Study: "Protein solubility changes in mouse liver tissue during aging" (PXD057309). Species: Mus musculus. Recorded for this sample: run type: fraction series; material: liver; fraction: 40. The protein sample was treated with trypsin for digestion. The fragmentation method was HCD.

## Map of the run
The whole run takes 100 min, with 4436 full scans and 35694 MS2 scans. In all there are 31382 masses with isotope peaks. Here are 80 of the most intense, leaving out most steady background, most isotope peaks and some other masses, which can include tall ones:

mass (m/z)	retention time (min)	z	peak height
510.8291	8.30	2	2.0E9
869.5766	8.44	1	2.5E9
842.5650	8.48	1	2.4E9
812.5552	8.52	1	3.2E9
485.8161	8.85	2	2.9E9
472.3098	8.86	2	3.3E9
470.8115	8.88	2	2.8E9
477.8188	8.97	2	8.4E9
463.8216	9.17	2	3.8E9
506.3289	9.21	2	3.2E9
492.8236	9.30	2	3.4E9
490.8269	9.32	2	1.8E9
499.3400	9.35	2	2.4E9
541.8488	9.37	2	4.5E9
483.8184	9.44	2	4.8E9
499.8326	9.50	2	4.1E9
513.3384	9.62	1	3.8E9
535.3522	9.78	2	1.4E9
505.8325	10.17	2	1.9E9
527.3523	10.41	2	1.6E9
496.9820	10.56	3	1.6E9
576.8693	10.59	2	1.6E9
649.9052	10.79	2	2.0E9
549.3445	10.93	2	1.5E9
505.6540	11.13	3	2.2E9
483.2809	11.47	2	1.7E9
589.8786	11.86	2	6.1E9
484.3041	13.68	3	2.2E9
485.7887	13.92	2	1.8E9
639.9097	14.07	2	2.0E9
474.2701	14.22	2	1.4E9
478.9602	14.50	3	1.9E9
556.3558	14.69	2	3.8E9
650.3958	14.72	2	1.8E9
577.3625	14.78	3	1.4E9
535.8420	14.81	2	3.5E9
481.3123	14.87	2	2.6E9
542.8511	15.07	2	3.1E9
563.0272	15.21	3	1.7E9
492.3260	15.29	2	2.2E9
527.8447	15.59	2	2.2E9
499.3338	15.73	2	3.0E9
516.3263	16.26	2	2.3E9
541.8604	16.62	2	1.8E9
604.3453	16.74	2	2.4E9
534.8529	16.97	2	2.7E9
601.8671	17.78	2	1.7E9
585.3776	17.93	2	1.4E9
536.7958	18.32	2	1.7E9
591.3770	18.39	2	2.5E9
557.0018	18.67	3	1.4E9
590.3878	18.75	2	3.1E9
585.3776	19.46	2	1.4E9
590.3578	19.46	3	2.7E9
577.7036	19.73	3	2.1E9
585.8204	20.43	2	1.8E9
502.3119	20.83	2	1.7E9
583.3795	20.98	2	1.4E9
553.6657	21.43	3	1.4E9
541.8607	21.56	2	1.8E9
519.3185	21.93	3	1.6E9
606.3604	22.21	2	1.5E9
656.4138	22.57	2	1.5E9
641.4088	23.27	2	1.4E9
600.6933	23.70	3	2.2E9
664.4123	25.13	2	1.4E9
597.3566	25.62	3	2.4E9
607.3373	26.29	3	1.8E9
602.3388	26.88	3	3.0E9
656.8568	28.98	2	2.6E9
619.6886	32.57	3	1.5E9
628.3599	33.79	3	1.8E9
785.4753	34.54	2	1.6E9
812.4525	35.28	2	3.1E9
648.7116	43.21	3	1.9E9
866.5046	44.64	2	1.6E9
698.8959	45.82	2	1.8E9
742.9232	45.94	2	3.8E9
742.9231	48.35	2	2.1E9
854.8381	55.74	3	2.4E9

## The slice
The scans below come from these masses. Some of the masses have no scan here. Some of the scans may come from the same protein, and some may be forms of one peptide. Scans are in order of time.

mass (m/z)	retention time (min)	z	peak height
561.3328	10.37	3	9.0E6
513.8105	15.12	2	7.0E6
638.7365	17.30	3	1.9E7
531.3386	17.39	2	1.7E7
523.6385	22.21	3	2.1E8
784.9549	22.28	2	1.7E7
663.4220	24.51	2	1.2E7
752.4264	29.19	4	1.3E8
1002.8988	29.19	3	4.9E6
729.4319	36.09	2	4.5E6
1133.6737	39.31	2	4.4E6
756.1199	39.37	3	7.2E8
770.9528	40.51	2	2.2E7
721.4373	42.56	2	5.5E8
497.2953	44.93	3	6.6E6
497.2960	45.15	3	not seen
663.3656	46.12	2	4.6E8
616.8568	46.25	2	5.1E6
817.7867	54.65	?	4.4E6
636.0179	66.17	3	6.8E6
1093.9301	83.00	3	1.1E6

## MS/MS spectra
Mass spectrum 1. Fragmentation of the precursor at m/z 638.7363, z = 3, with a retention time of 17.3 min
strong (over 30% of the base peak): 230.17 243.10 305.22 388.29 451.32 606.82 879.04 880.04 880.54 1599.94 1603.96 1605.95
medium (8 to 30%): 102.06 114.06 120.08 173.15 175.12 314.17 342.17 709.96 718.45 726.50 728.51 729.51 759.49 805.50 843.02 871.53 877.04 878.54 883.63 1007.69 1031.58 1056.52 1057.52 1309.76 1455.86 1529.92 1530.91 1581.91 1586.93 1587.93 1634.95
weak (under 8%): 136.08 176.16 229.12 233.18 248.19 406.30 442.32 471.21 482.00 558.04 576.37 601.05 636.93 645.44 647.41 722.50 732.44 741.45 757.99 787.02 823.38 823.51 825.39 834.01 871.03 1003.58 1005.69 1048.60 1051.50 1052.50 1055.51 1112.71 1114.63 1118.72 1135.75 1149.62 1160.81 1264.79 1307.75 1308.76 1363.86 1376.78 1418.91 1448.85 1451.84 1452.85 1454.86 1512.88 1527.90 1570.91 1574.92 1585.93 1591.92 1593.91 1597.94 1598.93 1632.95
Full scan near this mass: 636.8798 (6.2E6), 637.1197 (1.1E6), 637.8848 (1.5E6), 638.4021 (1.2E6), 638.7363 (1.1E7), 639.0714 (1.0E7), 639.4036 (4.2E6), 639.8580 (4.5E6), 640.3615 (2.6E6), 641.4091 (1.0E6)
Candidate sequences:
1. [Acetyl]-AEVEQK[TMTpro]K[TMTpro]K[TMTpro] [very high]
Source protein: Small ribosomal subunit protein uS19 (Rps15, P62843)
Peak annotations:
y1 451.32
y2 883.63
y2(2+) 442.32
y4(2+) 722.50
y5(2+) 787.02
y6(3+) 558.04
y7(3+) 601.05
b1 114.06
b2 243.10
b3 342.17
b4 471.21
b6 1031.58
b7(2+) 732.44
a3 314.17
a6 1003.58
imm E 102.06
cleaved tag 305.22

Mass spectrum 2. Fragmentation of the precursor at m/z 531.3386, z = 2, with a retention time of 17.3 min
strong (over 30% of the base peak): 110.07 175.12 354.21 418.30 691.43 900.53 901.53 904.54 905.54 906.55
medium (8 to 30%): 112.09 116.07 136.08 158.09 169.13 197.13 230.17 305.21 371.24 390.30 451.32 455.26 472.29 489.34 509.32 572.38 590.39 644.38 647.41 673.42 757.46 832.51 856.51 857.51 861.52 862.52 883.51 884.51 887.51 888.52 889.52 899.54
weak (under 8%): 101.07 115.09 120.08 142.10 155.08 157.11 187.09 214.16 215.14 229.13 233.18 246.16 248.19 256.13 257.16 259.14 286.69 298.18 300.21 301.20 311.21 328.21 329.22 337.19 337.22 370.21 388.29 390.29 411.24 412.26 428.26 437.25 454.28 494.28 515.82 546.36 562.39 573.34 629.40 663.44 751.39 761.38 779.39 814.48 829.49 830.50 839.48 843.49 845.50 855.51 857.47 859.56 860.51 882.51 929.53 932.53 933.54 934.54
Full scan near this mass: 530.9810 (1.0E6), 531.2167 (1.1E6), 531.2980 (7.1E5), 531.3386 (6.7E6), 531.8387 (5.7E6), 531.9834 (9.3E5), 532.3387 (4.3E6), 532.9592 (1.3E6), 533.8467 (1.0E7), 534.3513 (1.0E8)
Candidate sequences:
1. [TMTpro]-LATTPVR [high]
Source protein: Dimethylglycine dehydrogenase, mitochondrial (Dmgdh, Q9DBT9)
Peak annotations:
y1 175.12
y3 371.24
y4 472.29
y5 573.34
y6 644.38
b1 418.30
b2 489.34
b3 590.39
b4 691.43
y1-H2O 157.11
y1-NH3 158.09
y2-NH3 257.16
y3-NH3 354.21
y4-H2O 454.28
y4-NH3 455.26
b3-H2O 572.38
b4-H2O 673.42
a1 390.30
a3 562.39
a4 663.44
TPV internal 298.18
imm R-NH3 112.09
cleaved tag 305.21

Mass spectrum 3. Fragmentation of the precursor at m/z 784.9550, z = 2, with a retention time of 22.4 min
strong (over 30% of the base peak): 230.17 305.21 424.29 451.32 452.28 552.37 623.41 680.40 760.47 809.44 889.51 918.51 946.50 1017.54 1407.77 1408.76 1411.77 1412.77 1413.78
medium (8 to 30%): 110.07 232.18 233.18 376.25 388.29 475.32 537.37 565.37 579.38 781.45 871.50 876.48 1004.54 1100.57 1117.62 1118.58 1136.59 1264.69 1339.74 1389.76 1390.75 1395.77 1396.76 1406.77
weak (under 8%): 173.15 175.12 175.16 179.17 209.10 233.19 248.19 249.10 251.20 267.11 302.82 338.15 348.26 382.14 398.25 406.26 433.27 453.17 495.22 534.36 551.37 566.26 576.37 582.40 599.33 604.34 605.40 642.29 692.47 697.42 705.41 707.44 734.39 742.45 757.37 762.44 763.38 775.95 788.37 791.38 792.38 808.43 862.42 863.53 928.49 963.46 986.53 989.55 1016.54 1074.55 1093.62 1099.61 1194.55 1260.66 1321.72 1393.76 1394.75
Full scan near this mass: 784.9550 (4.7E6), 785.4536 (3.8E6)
Candidate sequences:
1. [TMTpro]-FIDEHATK[TMTpro] [very high]
Source protein: Protein disulfide-isomerase A4 (Pdia4, P08003)
Peak annotations:
y1 451.32
y2 552.37
y3 623.41
y4 760.47
y5 889.51
y6 1004.54
y7 1117.62
b1 452.28
b2 565.37
b3 680.40
b4 809.44
b5 946.50
b6 1017.54
b7 1118.58
y2-H2O 534.36
y3-H2O 605.40
y4-H2O 742.45
y5-H2O 871.50
y6-H2O 986.53
y7-H2O 1099.61
b5-H2O 928.49
b7-H2O 1100.57
a1 424.29
a2 537.37
a4 781.45
a5 918.51
a6 989.55
prec-H2O(2+) 775.95
HA internal 209.10
EH-H2O internal 249.10
EH internal 267.11
EHA internal 338.15
DEH internal 382.14
DEHA internal 453.17
IDEH internal 495.22
imm H 110.07
cleaved tag 305.21

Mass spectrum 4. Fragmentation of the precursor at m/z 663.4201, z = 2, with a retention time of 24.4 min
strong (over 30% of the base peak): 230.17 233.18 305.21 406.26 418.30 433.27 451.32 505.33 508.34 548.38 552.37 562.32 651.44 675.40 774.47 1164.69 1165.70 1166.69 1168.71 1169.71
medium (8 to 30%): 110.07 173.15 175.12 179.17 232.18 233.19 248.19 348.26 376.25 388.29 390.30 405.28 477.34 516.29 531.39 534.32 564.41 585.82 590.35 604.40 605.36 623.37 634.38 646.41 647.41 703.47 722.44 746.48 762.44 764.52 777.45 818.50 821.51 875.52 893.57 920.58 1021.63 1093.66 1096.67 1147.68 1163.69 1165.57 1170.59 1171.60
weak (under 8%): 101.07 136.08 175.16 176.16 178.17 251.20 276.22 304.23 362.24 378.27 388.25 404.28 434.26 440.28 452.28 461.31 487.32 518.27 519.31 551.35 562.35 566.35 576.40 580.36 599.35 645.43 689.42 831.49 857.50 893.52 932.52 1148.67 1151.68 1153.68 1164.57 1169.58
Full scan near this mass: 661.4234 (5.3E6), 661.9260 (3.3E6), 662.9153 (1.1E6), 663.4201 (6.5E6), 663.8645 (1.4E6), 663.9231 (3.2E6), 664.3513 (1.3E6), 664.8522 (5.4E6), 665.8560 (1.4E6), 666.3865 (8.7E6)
Candidate sequences:
1. [TMTpro]-AGELSLK[TMTpro] [very high]
Source protein: CTTNBP2 N-terminal-like protein (Cttnbp2nl, Q99LJ0)
Peak annotations:
y1 451.32
y2 564.41
y3 651.44
y4 764.52
y5 893.57
b1 376.25
b2 433.27
b3 562.32
b4 675.40
b5 762.44
b6 875.52
b6-H2O 857.50
a1 348.26
a2 405.28
a3 534.32
a4 647.41
cleaved tag 305.21

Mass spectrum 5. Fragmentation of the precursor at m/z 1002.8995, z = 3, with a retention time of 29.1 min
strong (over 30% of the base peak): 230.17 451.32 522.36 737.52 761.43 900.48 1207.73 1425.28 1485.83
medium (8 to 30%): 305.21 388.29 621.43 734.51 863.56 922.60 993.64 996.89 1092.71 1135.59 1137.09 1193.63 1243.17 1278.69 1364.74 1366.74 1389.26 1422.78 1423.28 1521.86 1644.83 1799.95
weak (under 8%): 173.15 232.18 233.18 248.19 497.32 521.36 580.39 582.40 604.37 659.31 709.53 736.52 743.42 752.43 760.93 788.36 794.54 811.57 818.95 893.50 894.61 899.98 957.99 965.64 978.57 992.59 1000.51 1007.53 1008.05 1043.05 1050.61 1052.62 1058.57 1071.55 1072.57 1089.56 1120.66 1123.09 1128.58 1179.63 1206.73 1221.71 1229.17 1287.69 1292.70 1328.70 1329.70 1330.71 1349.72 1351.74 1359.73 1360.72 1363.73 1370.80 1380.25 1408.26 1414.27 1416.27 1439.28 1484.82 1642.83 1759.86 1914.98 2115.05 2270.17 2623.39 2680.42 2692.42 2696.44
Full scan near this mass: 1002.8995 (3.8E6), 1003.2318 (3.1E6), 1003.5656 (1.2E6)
Candidate sequences:
1. [TMTpro]-K[TMTpro]GQAVDYDGSRTQEEIVAK[TMTpro] [very high]
Source protein: Protein disulfide-isomerase A4 (Pdia4, P08003)
Peak annotations:
y1 451.32
y2 522.36
y3 621.43
y4 734.51
y5 863.56
y6 992.59
y7 1120.66
y8 1221.71
y11 1521.86
y11(2+) 761.43
y12(2+) 818.95
y13 1799.95
y13(2+) 900.48
y14 1914.98
y14(2+) 957.99
y15(2+) 1007.53
y16(2+) 1043.05
y18 2270.17
y18(2+) 1135.59
b1 737.52
b2 794.54
b3 922.60
b4 993.64
b4(2+) 497.32
b5 1092.71
b6 1207.73
b6(2+) 604.37
b7 1370.80
b8 1485.83
b8(2+) 743.42
b11(2+) 893.50
b13(2+) 1008.05
b14(2+) 1072.57
b15(2+) 1137.09
b16(2+) 1193.63
b17(2+) 1243.17
b18(2+) 1278.69
y11-H2O(2+) 752.43
b15-NH3(2+) 1128.58
a1 709.53
a3 894.61
a4 965.64
prec-H2O(3+) 996.89
cleaved tag 305.21

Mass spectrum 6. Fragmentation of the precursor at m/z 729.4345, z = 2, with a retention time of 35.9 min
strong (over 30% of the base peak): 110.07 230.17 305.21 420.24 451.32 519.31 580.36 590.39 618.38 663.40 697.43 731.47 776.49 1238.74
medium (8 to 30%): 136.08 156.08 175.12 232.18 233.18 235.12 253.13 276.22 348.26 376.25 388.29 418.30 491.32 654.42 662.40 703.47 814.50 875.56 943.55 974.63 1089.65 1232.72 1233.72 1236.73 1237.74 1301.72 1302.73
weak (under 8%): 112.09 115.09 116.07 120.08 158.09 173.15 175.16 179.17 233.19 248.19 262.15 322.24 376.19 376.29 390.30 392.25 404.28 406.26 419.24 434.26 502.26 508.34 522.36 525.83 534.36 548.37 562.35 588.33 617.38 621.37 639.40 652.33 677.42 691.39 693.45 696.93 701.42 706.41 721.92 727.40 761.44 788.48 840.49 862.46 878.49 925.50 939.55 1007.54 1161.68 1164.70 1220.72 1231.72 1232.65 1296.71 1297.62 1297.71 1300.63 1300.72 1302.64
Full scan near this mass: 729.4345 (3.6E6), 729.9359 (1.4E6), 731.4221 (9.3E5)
Candidate sequences:
1. [TMTpro]-DVVLM[Oxidation]EK[TMTpro] [very high]
Source protein: Dimethylglycine dehydrogenase, mitochondrial (Dmgdh, Q9DBT9)
Peak annotations:
y1 451.32
y2 580.36
y3 727.40
y4 840.49
y5 939.55
b1 420.24
b2 519.31
b3 618.38
b4 731.47
b5 878.49
b6 1007.54
y2-H2O 562.35
y3-CH4SO 663.40
y4-CH4SO 776.49
y5-CH4SO 875.56
y6-CH4SO 974.63
b5-CH4SO 814.50
b6-CH4SO 943.55
a1 392.25
a2 491.32
a3 590.39
a4 703.47
prec-CH4SO(2+) 697.43
cleaved tag 305.21

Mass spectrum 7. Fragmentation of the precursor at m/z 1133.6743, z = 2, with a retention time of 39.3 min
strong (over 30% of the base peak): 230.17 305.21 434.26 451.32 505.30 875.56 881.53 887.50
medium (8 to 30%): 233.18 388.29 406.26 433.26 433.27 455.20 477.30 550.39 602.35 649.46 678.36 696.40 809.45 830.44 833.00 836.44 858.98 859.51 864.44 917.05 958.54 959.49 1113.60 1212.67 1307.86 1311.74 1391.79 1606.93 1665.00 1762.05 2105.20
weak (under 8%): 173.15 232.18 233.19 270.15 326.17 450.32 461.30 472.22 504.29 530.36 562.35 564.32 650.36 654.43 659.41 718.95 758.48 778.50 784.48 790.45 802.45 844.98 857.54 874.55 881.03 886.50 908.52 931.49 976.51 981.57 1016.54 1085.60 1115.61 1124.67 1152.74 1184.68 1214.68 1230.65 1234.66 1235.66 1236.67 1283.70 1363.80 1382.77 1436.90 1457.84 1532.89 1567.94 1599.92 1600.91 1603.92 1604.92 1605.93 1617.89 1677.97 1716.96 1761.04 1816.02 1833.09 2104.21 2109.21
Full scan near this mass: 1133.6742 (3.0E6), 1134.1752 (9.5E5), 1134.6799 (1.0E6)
Candidate sequences:
1. [TMTpro]-EAPPMEK[TMTpro]PEVVK[TMTpro] [very high]
Source protein: Small ribosomal subunit protein uS19 (Rps15, P62843)
Peak annotations:
y1 451.32
y2 550.39
y3 649.46
y4 778.50
y5 875.56
y6 1307.86
y6(2+) 654.43
y7 1436.90
y7(2+) 718.95
y8 1567.94
y8(2+) 784.48
y9 1665.00
y9(2+) 833.00
y10 1762.05
y10(2+) 881.53
y11 1833.09
y11(2+) 917.05
b1 434.26
b2 505.30
b3 602.35
b5 830.44
b6 959.49
b7 1391.79
b7(2+) 696.40
b9 1617.89
b9(2+) 809.45
b10 1716.96
b10(2+) 858.98
b11 1816.02
b11(2+) 908.52
y5-H2O 857.54
a1 406.26
a2 477.30
a5 802.45
a6 931.49
a7 1363.80
prec-H2O(2+) 1124.67
PEV internal 326.17
PPME internal 455.20
K[TMTpro]P internal 530.36
EK[TMTpro] internal 562.35
EK[TMTpro]P internal 659.41
K[TMTpro]PEV internal 758.48
PMEK[TMTpro] internal 790.45
PPMEK[TMTpro] internal 887.50
PMEK[TMTpro]PE internal 1016.54
cleaved tag 305.21

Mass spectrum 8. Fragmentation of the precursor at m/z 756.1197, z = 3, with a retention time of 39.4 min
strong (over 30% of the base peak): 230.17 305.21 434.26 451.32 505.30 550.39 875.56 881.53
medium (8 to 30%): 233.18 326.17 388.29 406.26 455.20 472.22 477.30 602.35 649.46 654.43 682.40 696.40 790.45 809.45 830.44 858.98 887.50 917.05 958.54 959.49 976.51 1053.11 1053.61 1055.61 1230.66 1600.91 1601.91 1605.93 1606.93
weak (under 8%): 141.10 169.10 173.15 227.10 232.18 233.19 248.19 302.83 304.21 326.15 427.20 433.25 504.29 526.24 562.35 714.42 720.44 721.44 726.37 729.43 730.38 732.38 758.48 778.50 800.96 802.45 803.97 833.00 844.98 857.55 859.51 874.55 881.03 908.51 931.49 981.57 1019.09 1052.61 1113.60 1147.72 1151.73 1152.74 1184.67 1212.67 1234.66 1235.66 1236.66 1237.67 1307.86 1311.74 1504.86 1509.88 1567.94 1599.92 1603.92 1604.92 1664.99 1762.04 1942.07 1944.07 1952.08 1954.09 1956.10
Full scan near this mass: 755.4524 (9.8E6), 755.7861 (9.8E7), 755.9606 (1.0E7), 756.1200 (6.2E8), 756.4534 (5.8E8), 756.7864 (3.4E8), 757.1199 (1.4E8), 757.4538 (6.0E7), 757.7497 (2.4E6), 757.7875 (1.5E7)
Same neutral mass as scan 7, in a different charge state and at about the same time. Recurring here: scan 7's y6, y6(2+), y8, y9, y9(2+), y10, y10(2+) and y11(2+).
Candidate sequences:
1. [TMTpro]-EAPPMEK[TMTpro]PEVVK[TMTpro] [very high]
Source protein: Small ribosomal subunit protein uS19 (Rps15, P62843)
Peak annotations:
y1 451.32
y2 550.39
y3 649.46
y4 778.50
y5 875.56
y6 1307.86
y6(2+) 654.43
y8 1567.94
y9 1664.99
y9(2+) 833.00
y10 1762.04
y10(2+) 881.53
y11(2+) 917.05
b1 434.26
b2 505.30
b3 602.35
b5 830.44
b6 959.49
b7(2+) 696.40
b9(2+) 809.45
b10(2+) 858.98
b11(2+) 908.51
y5-H2O 857.55
a1 406.26
a2 477.30
a5 802.45
a6 931.49
AP-CO internal 141.10
AP internal 169.10
PE internal 227.10
PPM internal 326.15
PEV internal 326.17
PPME internal 455.20
EK[TMTpro] internal 562.35
K[TMTpro]PEV internal 758.48
PMEK[TMTpro] internal 790.45
PPMEK[TMTpro] internal 887.50
cleaved tag 305.21

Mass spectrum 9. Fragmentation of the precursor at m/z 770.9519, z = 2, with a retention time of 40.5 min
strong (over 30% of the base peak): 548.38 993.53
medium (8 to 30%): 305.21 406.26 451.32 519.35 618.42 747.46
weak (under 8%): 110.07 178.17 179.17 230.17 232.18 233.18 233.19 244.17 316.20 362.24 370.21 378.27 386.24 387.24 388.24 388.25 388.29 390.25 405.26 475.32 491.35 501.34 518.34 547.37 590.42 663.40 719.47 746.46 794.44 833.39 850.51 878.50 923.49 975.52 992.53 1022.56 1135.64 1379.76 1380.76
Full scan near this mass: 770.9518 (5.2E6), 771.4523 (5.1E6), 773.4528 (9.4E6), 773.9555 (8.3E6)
Candidate sequences:
1. [TMTpro]-TLVEMDPK[TMTpro] [very high]
Source protein: Kelch domain-containing protein 4 (Klhdc4, Q921I2)
Peak annotations:
y1 451.32
y2 548.38
y3 663.40
y4 794.44
y5 923.49
y6 1022.56
y7 1135.64
b1 406.26
b2 519.35
b3 618.42
b4 747.46
b5 878.50
b6 993.53
b2-H2O 501.34
b6-H2O 975.52
a1 378.27
a2 491.35
a3 590.42
a4 719.47
a5 850.51
cleaved tag 305.21

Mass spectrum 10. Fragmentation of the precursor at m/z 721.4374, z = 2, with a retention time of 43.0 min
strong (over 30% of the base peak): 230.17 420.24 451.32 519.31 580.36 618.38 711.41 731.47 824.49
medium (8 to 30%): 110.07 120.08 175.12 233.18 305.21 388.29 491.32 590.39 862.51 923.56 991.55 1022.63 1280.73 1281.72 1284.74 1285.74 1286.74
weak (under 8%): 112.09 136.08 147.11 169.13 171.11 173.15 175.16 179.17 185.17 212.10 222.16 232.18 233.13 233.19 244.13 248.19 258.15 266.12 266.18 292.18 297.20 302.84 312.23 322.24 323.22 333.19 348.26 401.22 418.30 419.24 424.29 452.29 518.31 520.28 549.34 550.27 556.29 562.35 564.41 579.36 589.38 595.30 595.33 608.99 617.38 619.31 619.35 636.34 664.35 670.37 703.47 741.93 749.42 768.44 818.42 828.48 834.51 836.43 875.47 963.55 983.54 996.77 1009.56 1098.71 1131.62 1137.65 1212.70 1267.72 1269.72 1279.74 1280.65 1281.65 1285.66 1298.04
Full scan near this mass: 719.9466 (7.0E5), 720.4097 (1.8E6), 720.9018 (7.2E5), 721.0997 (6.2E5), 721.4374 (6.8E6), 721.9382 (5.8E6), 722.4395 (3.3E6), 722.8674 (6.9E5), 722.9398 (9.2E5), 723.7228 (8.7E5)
Against scan 6, the neutral mass is about 15.99 Da lighter. Recurring here: scan 6's b1, b2, b3, b4, y1 and y2. Moved by the same mass: that scan's b5 to 862.51, b6 to 991.55, y3 to 711.41, y4 to 824.49, y5 to 923.56.
Candidate sequences:
1. [TMTpro]-DVVLMEK[TMTpro] [very high]
Source protein: Dimethylglycine dehydrogenase, mitochondrial (Dmgdh, Q9DBT9)
Peak annotations:
y1 451.32
y2 580.36
y3 711.41
y4 824.49
y5 923.56
y6 1022.63
b1 420.24
b2 519.31
b3 618.38
b4 731.47
b5 862.51
b6 991.55
y2-H2O 562.35
a2 491.32
a3 590.39
a4 703.47
a5 834.51
a6 963.55
VVL internal 312.23
cleaved tag 305.21

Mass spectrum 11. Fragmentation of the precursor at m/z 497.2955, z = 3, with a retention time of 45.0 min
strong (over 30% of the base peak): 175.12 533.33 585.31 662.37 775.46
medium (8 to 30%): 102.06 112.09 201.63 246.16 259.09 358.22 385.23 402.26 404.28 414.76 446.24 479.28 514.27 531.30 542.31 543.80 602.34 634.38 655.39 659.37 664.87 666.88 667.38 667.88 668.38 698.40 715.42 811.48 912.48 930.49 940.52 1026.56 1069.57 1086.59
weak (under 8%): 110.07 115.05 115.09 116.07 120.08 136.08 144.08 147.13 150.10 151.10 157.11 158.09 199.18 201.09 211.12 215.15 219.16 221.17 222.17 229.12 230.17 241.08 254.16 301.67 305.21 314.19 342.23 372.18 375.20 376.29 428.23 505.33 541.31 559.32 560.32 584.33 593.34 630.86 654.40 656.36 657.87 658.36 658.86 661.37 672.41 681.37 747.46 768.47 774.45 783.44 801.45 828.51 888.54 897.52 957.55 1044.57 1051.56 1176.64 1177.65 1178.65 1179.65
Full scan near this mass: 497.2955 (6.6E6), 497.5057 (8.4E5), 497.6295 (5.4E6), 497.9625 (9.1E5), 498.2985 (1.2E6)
Candidate sequences:
1. [TMTpro]-VEELLAEARR [very high]
Source protein: Galactokinase (Galk1, Q9R0N0)
Peak annotations:
y1 175.12
y3 402.26
y3(2+) 201.63
y4 531.30
y5 602.34
y5(2+) 301.67
y6 715.42
y6(2+) 358.22
y7 828.51
y7(2+) 414.76
y8 957.55
y8(2+) 479.28
y9 1086.59
y9(2+) 543.80
b1 404.28
b2 533.33
b3 662.37
b4 775.46
b5 888.54
y1-H2O 157.11
y1-NH3 158.09
y2-NH3 314.19
y3-NH3 385.23
y4-NH3 514.27
y5-H2O 584.33
y5-NH3 585.31
y6-NH3 698.40
y7-NH3 811.48
y8-NH3 940.52
y9-NH3 1069.57
a1 376.29
a2 505.33
a3 634.38
a4 747.46
AE internal 201.09
EE-H2O internal 241.08
EE internal 259.09
EEL internal 372.18
AEAR internal 428.23
imm E 102.06
imm R-NH3 112.09
cleaved tag 305.21

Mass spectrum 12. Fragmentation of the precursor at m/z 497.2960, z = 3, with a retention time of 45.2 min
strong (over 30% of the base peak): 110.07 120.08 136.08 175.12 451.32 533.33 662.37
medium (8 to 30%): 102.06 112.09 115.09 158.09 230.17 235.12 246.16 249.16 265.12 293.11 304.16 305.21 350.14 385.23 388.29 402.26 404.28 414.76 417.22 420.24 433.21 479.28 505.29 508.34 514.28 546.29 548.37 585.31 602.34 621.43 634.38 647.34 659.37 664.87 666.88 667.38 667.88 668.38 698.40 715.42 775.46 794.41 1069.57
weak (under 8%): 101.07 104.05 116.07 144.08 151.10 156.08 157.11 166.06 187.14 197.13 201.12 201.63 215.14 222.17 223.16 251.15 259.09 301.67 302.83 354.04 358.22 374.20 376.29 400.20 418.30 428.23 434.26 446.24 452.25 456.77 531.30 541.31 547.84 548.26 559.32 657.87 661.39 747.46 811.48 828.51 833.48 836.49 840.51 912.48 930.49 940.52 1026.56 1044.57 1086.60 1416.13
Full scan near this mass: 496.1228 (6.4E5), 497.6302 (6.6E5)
The same precursor as scan 11 and at about the same time. Recurring here: scan 11's y5, y5(2+), y6, y6(2+), y7, y7(2+), y8(2+) and y9.
Candidate sequences:
1. [TMTpro]-VEELLAEARR [very high]
Source protein: Galactokinase (Galk1, Q9R0N0)
Peak annotations:
y1 175.12
y3 402.26
y3(2+) 201.63
y4 531.30
y5 602.34
y5(2+) 301.67
y6 715.42
y6(2+) 358.22
y7 828.51
y7(2+) 414.76
y8(2+) 479.28
y9 1086.60
b1 404.28
b2 533.33
b3 662.37
b4 775.46
y1-H2O 157.11
y1-NH3 158.09
y3-NH3 385.23
y4-NH3 514.28
y5-NH3 585.31
y6-NH3 698.40
y7-NH3 811.48
y8-NH3 940.52
y9-NH3 1069.57
a1 376.29
a3 634.38
a4 747.46
AEAR internal 428.23
imm E 102.06
imm R-NH3 112.09
cleaved tag 305.21

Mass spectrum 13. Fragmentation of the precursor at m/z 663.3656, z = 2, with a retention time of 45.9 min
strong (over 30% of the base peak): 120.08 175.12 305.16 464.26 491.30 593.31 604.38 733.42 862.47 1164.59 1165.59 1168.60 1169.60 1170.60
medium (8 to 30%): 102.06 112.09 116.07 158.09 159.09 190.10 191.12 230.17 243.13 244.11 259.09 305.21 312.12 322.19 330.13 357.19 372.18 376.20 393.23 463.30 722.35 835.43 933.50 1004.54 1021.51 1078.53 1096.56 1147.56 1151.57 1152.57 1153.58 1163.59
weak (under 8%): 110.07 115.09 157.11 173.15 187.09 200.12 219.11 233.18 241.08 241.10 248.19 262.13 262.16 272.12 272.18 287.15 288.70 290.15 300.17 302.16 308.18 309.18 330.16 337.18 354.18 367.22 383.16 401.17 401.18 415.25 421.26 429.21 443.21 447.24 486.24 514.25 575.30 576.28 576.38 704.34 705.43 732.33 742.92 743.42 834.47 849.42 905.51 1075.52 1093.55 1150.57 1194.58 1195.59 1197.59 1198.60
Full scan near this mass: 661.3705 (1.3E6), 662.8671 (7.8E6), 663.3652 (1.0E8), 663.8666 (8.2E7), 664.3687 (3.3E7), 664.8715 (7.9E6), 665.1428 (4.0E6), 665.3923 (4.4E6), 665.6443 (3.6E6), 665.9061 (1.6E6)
Candidate sequences:
1. [TMTpro]-WIEEAAFR [very high]
Source protein: Dimethylglycine dehydrogenase, mitochondrial (Dmgdh, Q9DBT9)
Peak annotations:
y1 175.12
y2 322.19
y3 393.23
y4 464.26
y5 593.31
y6 722.35
y7 835.43
b1 491.30
b2 604.38
b3 733.42
b4 862.47
b5 933.50
b6 1004.54
y1-H2O 157.11
y1-NH3 158.09
y2-NH3 305.16
y3-NH3 376.20
y4-NH3 447.24
y5-H2O 575.30
y5-NH3 576.28
y6-H2O 704.34
a1 463.30
a2 576.38
a3 705.43
a4 834.47
a5 905.51
AF-CO internal 191.12
AF internal 219.11
EE-H2O internal 241.08
IE internal 243.13
EE internal 259.09
EAA internal 272.12
AAF internal 290.15
EEA-H2O internal 312.12
EEA internal 330.13
IEE internal 372.18
EEAA internal 401.17
IEEA internal 443.21
imm E 102.06
imm R-NH3 112.09
imm F 120.08
imm W 159.09
cleaved tag 305.21

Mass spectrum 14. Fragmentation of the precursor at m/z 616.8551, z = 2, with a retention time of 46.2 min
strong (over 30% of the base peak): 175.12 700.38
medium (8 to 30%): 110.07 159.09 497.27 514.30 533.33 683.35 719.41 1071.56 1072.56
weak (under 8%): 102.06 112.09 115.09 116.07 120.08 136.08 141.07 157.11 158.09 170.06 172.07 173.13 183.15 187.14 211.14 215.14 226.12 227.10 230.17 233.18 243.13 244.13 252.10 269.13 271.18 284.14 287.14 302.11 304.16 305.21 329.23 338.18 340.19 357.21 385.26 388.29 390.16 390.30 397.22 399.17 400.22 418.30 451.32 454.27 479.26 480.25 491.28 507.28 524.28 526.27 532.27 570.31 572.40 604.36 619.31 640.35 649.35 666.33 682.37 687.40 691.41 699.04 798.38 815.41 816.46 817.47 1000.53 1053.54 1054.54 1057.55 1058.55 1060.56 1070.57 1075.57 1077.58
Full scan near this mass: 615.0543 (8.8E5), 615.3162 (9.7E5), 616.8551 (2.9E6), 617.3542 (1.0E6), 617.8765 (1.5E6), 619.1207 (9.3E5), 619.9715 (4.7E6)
Candidate sequences:
1. [TMTpro]-LDWPIER [very high]
Source protein: SH3KBP1-binding protein 1 (Shkbp1, Q6P7W2)
Peak annotations:
y1 175.12
y2 304.16
y4 514.30
y5 700.38
y6 815.41
b1 418.30
b2 533.33
b3 719.41
b4 816.46
y1-H2O 157.11
y1-NH3 158.09
y2-NH3 287.14
y3-NH3 400.22
y4-NH3 497.27
y5-H2O 682.37
y5-NH3 683.35
y6-NH3 798.38
a1 390.30
a3 691.41
PI-CO internal 183.15
PI internal 211.14
IE-CO internal 215.14
IE internal 243.13
WP internal 284.14
DW internal 302.11
PIE internal 340.19
WPI internal 397.22
DWP internal 399.17
WPIE internal 526.27
imm E 102.06
imm R-NH3 112.09
imm W 159.09
cleaved tag 305.21

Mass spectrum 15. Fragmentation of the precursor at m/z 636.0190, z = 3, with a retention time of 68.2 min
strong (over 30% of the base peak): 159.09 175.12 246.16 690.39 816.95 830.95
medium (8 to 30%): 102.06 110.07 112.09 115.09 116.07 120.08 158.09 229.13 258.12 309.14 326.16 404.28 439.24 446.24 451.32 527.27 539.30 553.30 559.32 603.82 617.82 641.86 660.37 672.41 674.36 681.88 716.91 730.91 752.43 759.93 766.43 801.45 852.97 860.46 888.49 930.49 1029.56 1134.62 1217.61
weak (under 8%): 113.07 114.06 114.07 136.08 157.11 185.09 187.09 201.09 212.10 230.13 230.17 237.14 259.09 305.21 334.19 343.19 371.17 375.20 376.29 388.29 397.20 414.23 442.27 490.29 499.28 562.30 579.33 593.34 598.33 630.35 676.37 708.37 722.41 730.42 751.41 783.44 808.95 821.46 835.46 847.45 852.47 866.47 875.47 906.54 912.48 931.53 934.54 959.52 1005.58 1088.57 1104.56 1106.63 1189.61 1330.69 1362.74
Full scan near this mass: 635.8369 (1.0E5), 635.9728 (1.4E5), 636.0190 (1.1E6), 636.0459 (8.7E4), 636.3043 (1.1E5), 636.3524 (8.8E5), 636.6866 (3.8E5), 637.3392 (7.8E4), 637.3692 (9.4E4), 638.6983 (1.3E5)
Candidate sequences:
1. [Acetyl]-AAWRPPRVEELLAEAR [very high]
Source protein: Galactokinase (Galk1, Q9R0N0)
Peak annotations:
y1 175.12
y2 246.16
y3 375.20
y4 446.24
y5 559.32
y6 672.41
y7 801.45
y8 930.49
y9 1029.56
y10(2+) 593.34
y11(2+) 641.86
y12(2+) 690.39
y15(3+) 598.33
b1 114.06
b2 185.09
b3 371.17
b4 527.27
b7(2+) 439.24
b9(2+) 553.30
b10(2+) 617.82
b11(2+) 674.36
b12(2+) 730.91
b13(2+) 766.43
b14(2+) 830.95
b15(2+) 866.47
y1-H2O 157.11
y1-NH3 158.09
y2-NH3 229.13
y7-H2O 783.44
y8-H2O 912.48
y12-NH3 1362.74
y12-NH3(2+) 681.88
y13-NH3(2+) 759.93
y14-H2O(2+) 852.47
y14-NH3(2+) 852.97
y15-NH3(2+) 888.49
b7-NH3 860.46
b8-NH3 959.52
b9-NH3 1088.57
b10-NH3 1217.61
b11-NH3 1330.69
a4 499.28
AE internal 201.09
AW-CO internal 230.13
AW internal 258.12
EE internal 259.09
WR internal 343.19
AWR internal 414.23
PPRVE internal 579.33
PPRVEE internal 708.37
imm E 102.06
imm R-NH3 112.09
imm W 159.09

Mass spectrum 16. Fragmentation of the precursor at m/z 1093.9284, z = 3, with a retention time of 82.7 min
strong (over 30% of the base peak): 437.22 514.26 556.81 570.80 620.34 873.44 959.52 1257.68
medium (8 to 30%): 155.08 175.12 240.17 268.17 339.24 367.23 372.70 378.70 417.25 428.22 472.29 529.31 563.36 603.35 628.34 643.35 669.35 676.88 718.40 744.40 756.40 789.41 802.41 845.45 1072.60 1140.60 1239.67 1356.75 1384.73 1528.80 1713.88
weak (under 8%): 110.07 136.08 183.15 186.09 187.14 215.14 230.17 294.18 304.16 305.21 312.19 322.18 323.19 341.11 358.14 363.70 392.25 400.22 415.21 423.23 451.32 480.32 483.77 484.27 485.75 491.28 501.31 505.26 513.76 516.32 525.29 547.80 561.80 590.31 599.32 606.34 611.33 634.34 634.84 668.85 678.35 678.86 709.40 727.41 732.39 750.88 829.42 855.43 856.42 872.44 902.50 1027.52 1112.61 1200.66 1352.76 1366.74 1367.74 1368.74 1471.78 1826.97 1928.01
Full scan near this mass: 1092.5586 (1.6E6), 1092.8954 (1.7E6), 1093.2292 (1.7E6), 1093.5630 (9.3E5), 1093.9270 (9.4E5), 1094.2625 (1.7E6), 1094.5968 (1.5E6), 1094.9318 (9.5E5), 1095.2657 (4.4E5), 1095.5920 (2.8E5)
Candidate sequences:
1. [TMTpro]-SHNTEPGLVLTLGQGDVGQLGLGESVLER [very high]
Source protein: Regulator of chromosome condensation (Rcc1, Q8VE37)
Peak annotations:
y1 175.12
y2 304.16
y3 417.25
y4 516.32
y5 603.35
y6 732.39
y7 789.41
y8 902.50
y9 959.52
y10 1072.60
y11 1200.66
y12 1257.68
y13 1356.75
y14 1471.78
y15 1528.80
y17 1713.88
y18 1826.97
y19 1928.01
b1 392.25
b2 529.31
b3 643.35
b3(2+) 322.18
b4 744.40
b4(2+) 372.70
b5 873.44
b5(2+) 437.22
b6(2+) 485.75
b7 1027.52
b7(2+) 514.26
b8 1140.60
b8(2+) 570.80
b9 1239.67
b9(2+) 620.34
b10 1352.76
b10(2+) 676.88
b11(2+) 727.41
y3-NH3 400.22
b4-H2O(2+) 363.70
b5-H2O 855.43
b5-NH3 856.42
b5-H2O(2+) 428.22
b7-H2O(2+) 505.26
b8-H2O(2+) 561.80
b9-H2O(2+) 611.33
b11-H2O(2+) 718.40
a2 501.31
a5 845.45
a8 1112.61
PG internal 155.08
GQ internal 186.09
LT-CO internal 187.14
LT internal 215.14
PGL internal 268.17
GQGD internal 358.14
PGLV internal 367.23
PGLVL internal 480.32
imm H 110.07
cleaved tag 305.21

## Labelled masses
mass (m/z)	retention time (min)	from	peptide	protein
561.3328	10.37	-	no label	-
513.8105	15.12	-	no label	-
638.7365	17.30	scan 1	[Acetyl]-AEVEQK[TMTpro]K[TMTpro]K[TMTpro]	Rps15
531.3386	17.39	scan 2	[TMTpro]-LATTPVR	Dmgdh
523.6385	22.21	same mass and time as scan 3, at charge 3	[TMTpro]-FIDEHATK[TMTpro]	Pdia4
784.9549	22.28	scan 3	[TMTpro]-FIDEHATK[TMTpro]	Pdia4
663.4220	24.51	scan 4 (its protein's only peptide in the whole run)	[TMTpro]-AGELSLK[TMTpro]	Cttnbp2nl (rests on one peptide)
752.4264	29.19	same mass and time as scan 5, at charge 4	[TMTpro]-K[TMTpro]GQAVDYDGSRTQEEIVAK[TMTpro]	Pdia4
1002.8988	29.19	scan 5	[TMTpro]-K[TMTpro]GQAVDYDGSRTQEEIVAK[TMTpro]	Pdia4
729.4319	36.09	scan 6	[TMTpro]-DVVLM[Oxidation]EK[TMTpro]	Dmgdh
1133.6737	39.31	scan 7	[TMTpro]-EAPPMEK[TMTpro]PEVVK[TMTpro]	Rps15
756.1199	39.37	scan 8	[TMTpro]-EAPPMEK[TMTpro]PEVVK[TMTpro]	Rps15
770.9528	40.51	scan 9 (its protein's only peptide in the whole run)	[TMTpro]-TLVEMDPK[TMTpro]	Klhdc4 (rests on one peptide)
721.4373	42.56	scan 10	[TMTpro]-DVVLMEK[TMTpro]	Dmgdh
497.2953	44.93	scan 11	[TMTpro]-VEELLAEARR	Galk1
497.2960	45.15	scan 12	[TMTpro]-VEELLAEARR	Galk1
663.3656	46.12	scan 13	[TMTpro]-WIEEAAFR	Dmgdh
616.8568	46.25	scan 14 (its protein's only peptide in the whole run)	[TMTpro]-LDWPIER	Shkbp1 (rests on one peptide)
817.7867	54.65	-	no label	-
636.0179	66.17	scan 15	[Acetyl]-AAWRPPRVEELLAEAR	Galk1
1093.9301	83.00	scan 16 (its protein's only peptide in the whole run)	[TMTpro]-SHNTEPGLVLTLGQGDVGQLGLGESVLER	Rcc1 (rests on one peptide)

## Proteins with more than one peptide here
- Scans 1, 7 and 8: 2 peptides of Small ribosomal subunit protein uS19 (Rps15, P62843). These scans cover residues 2-9 and 66-77 of its 145 residues.
- Scans 2, 6, 10 and 13: 3 peptides of Dimethylglycine dehydrogenase, mitochondrial (Dmgdh, Q9DBT9). These scans cover residues 68-74, 130-136 and 599-606 of its 869 residues.
- Scans 3 and 5: 2 peptides of Protein disulfide-isomerase A4 (Pdia4, P08003). These scans cover residues 138-156 and 623-630 of its 638 residues.
- Scans 11, 12 and 15: 2 peptides of Galactokinase (Galk1, Q9R0N0). These scans cover residues 2-18 of its 392 residues.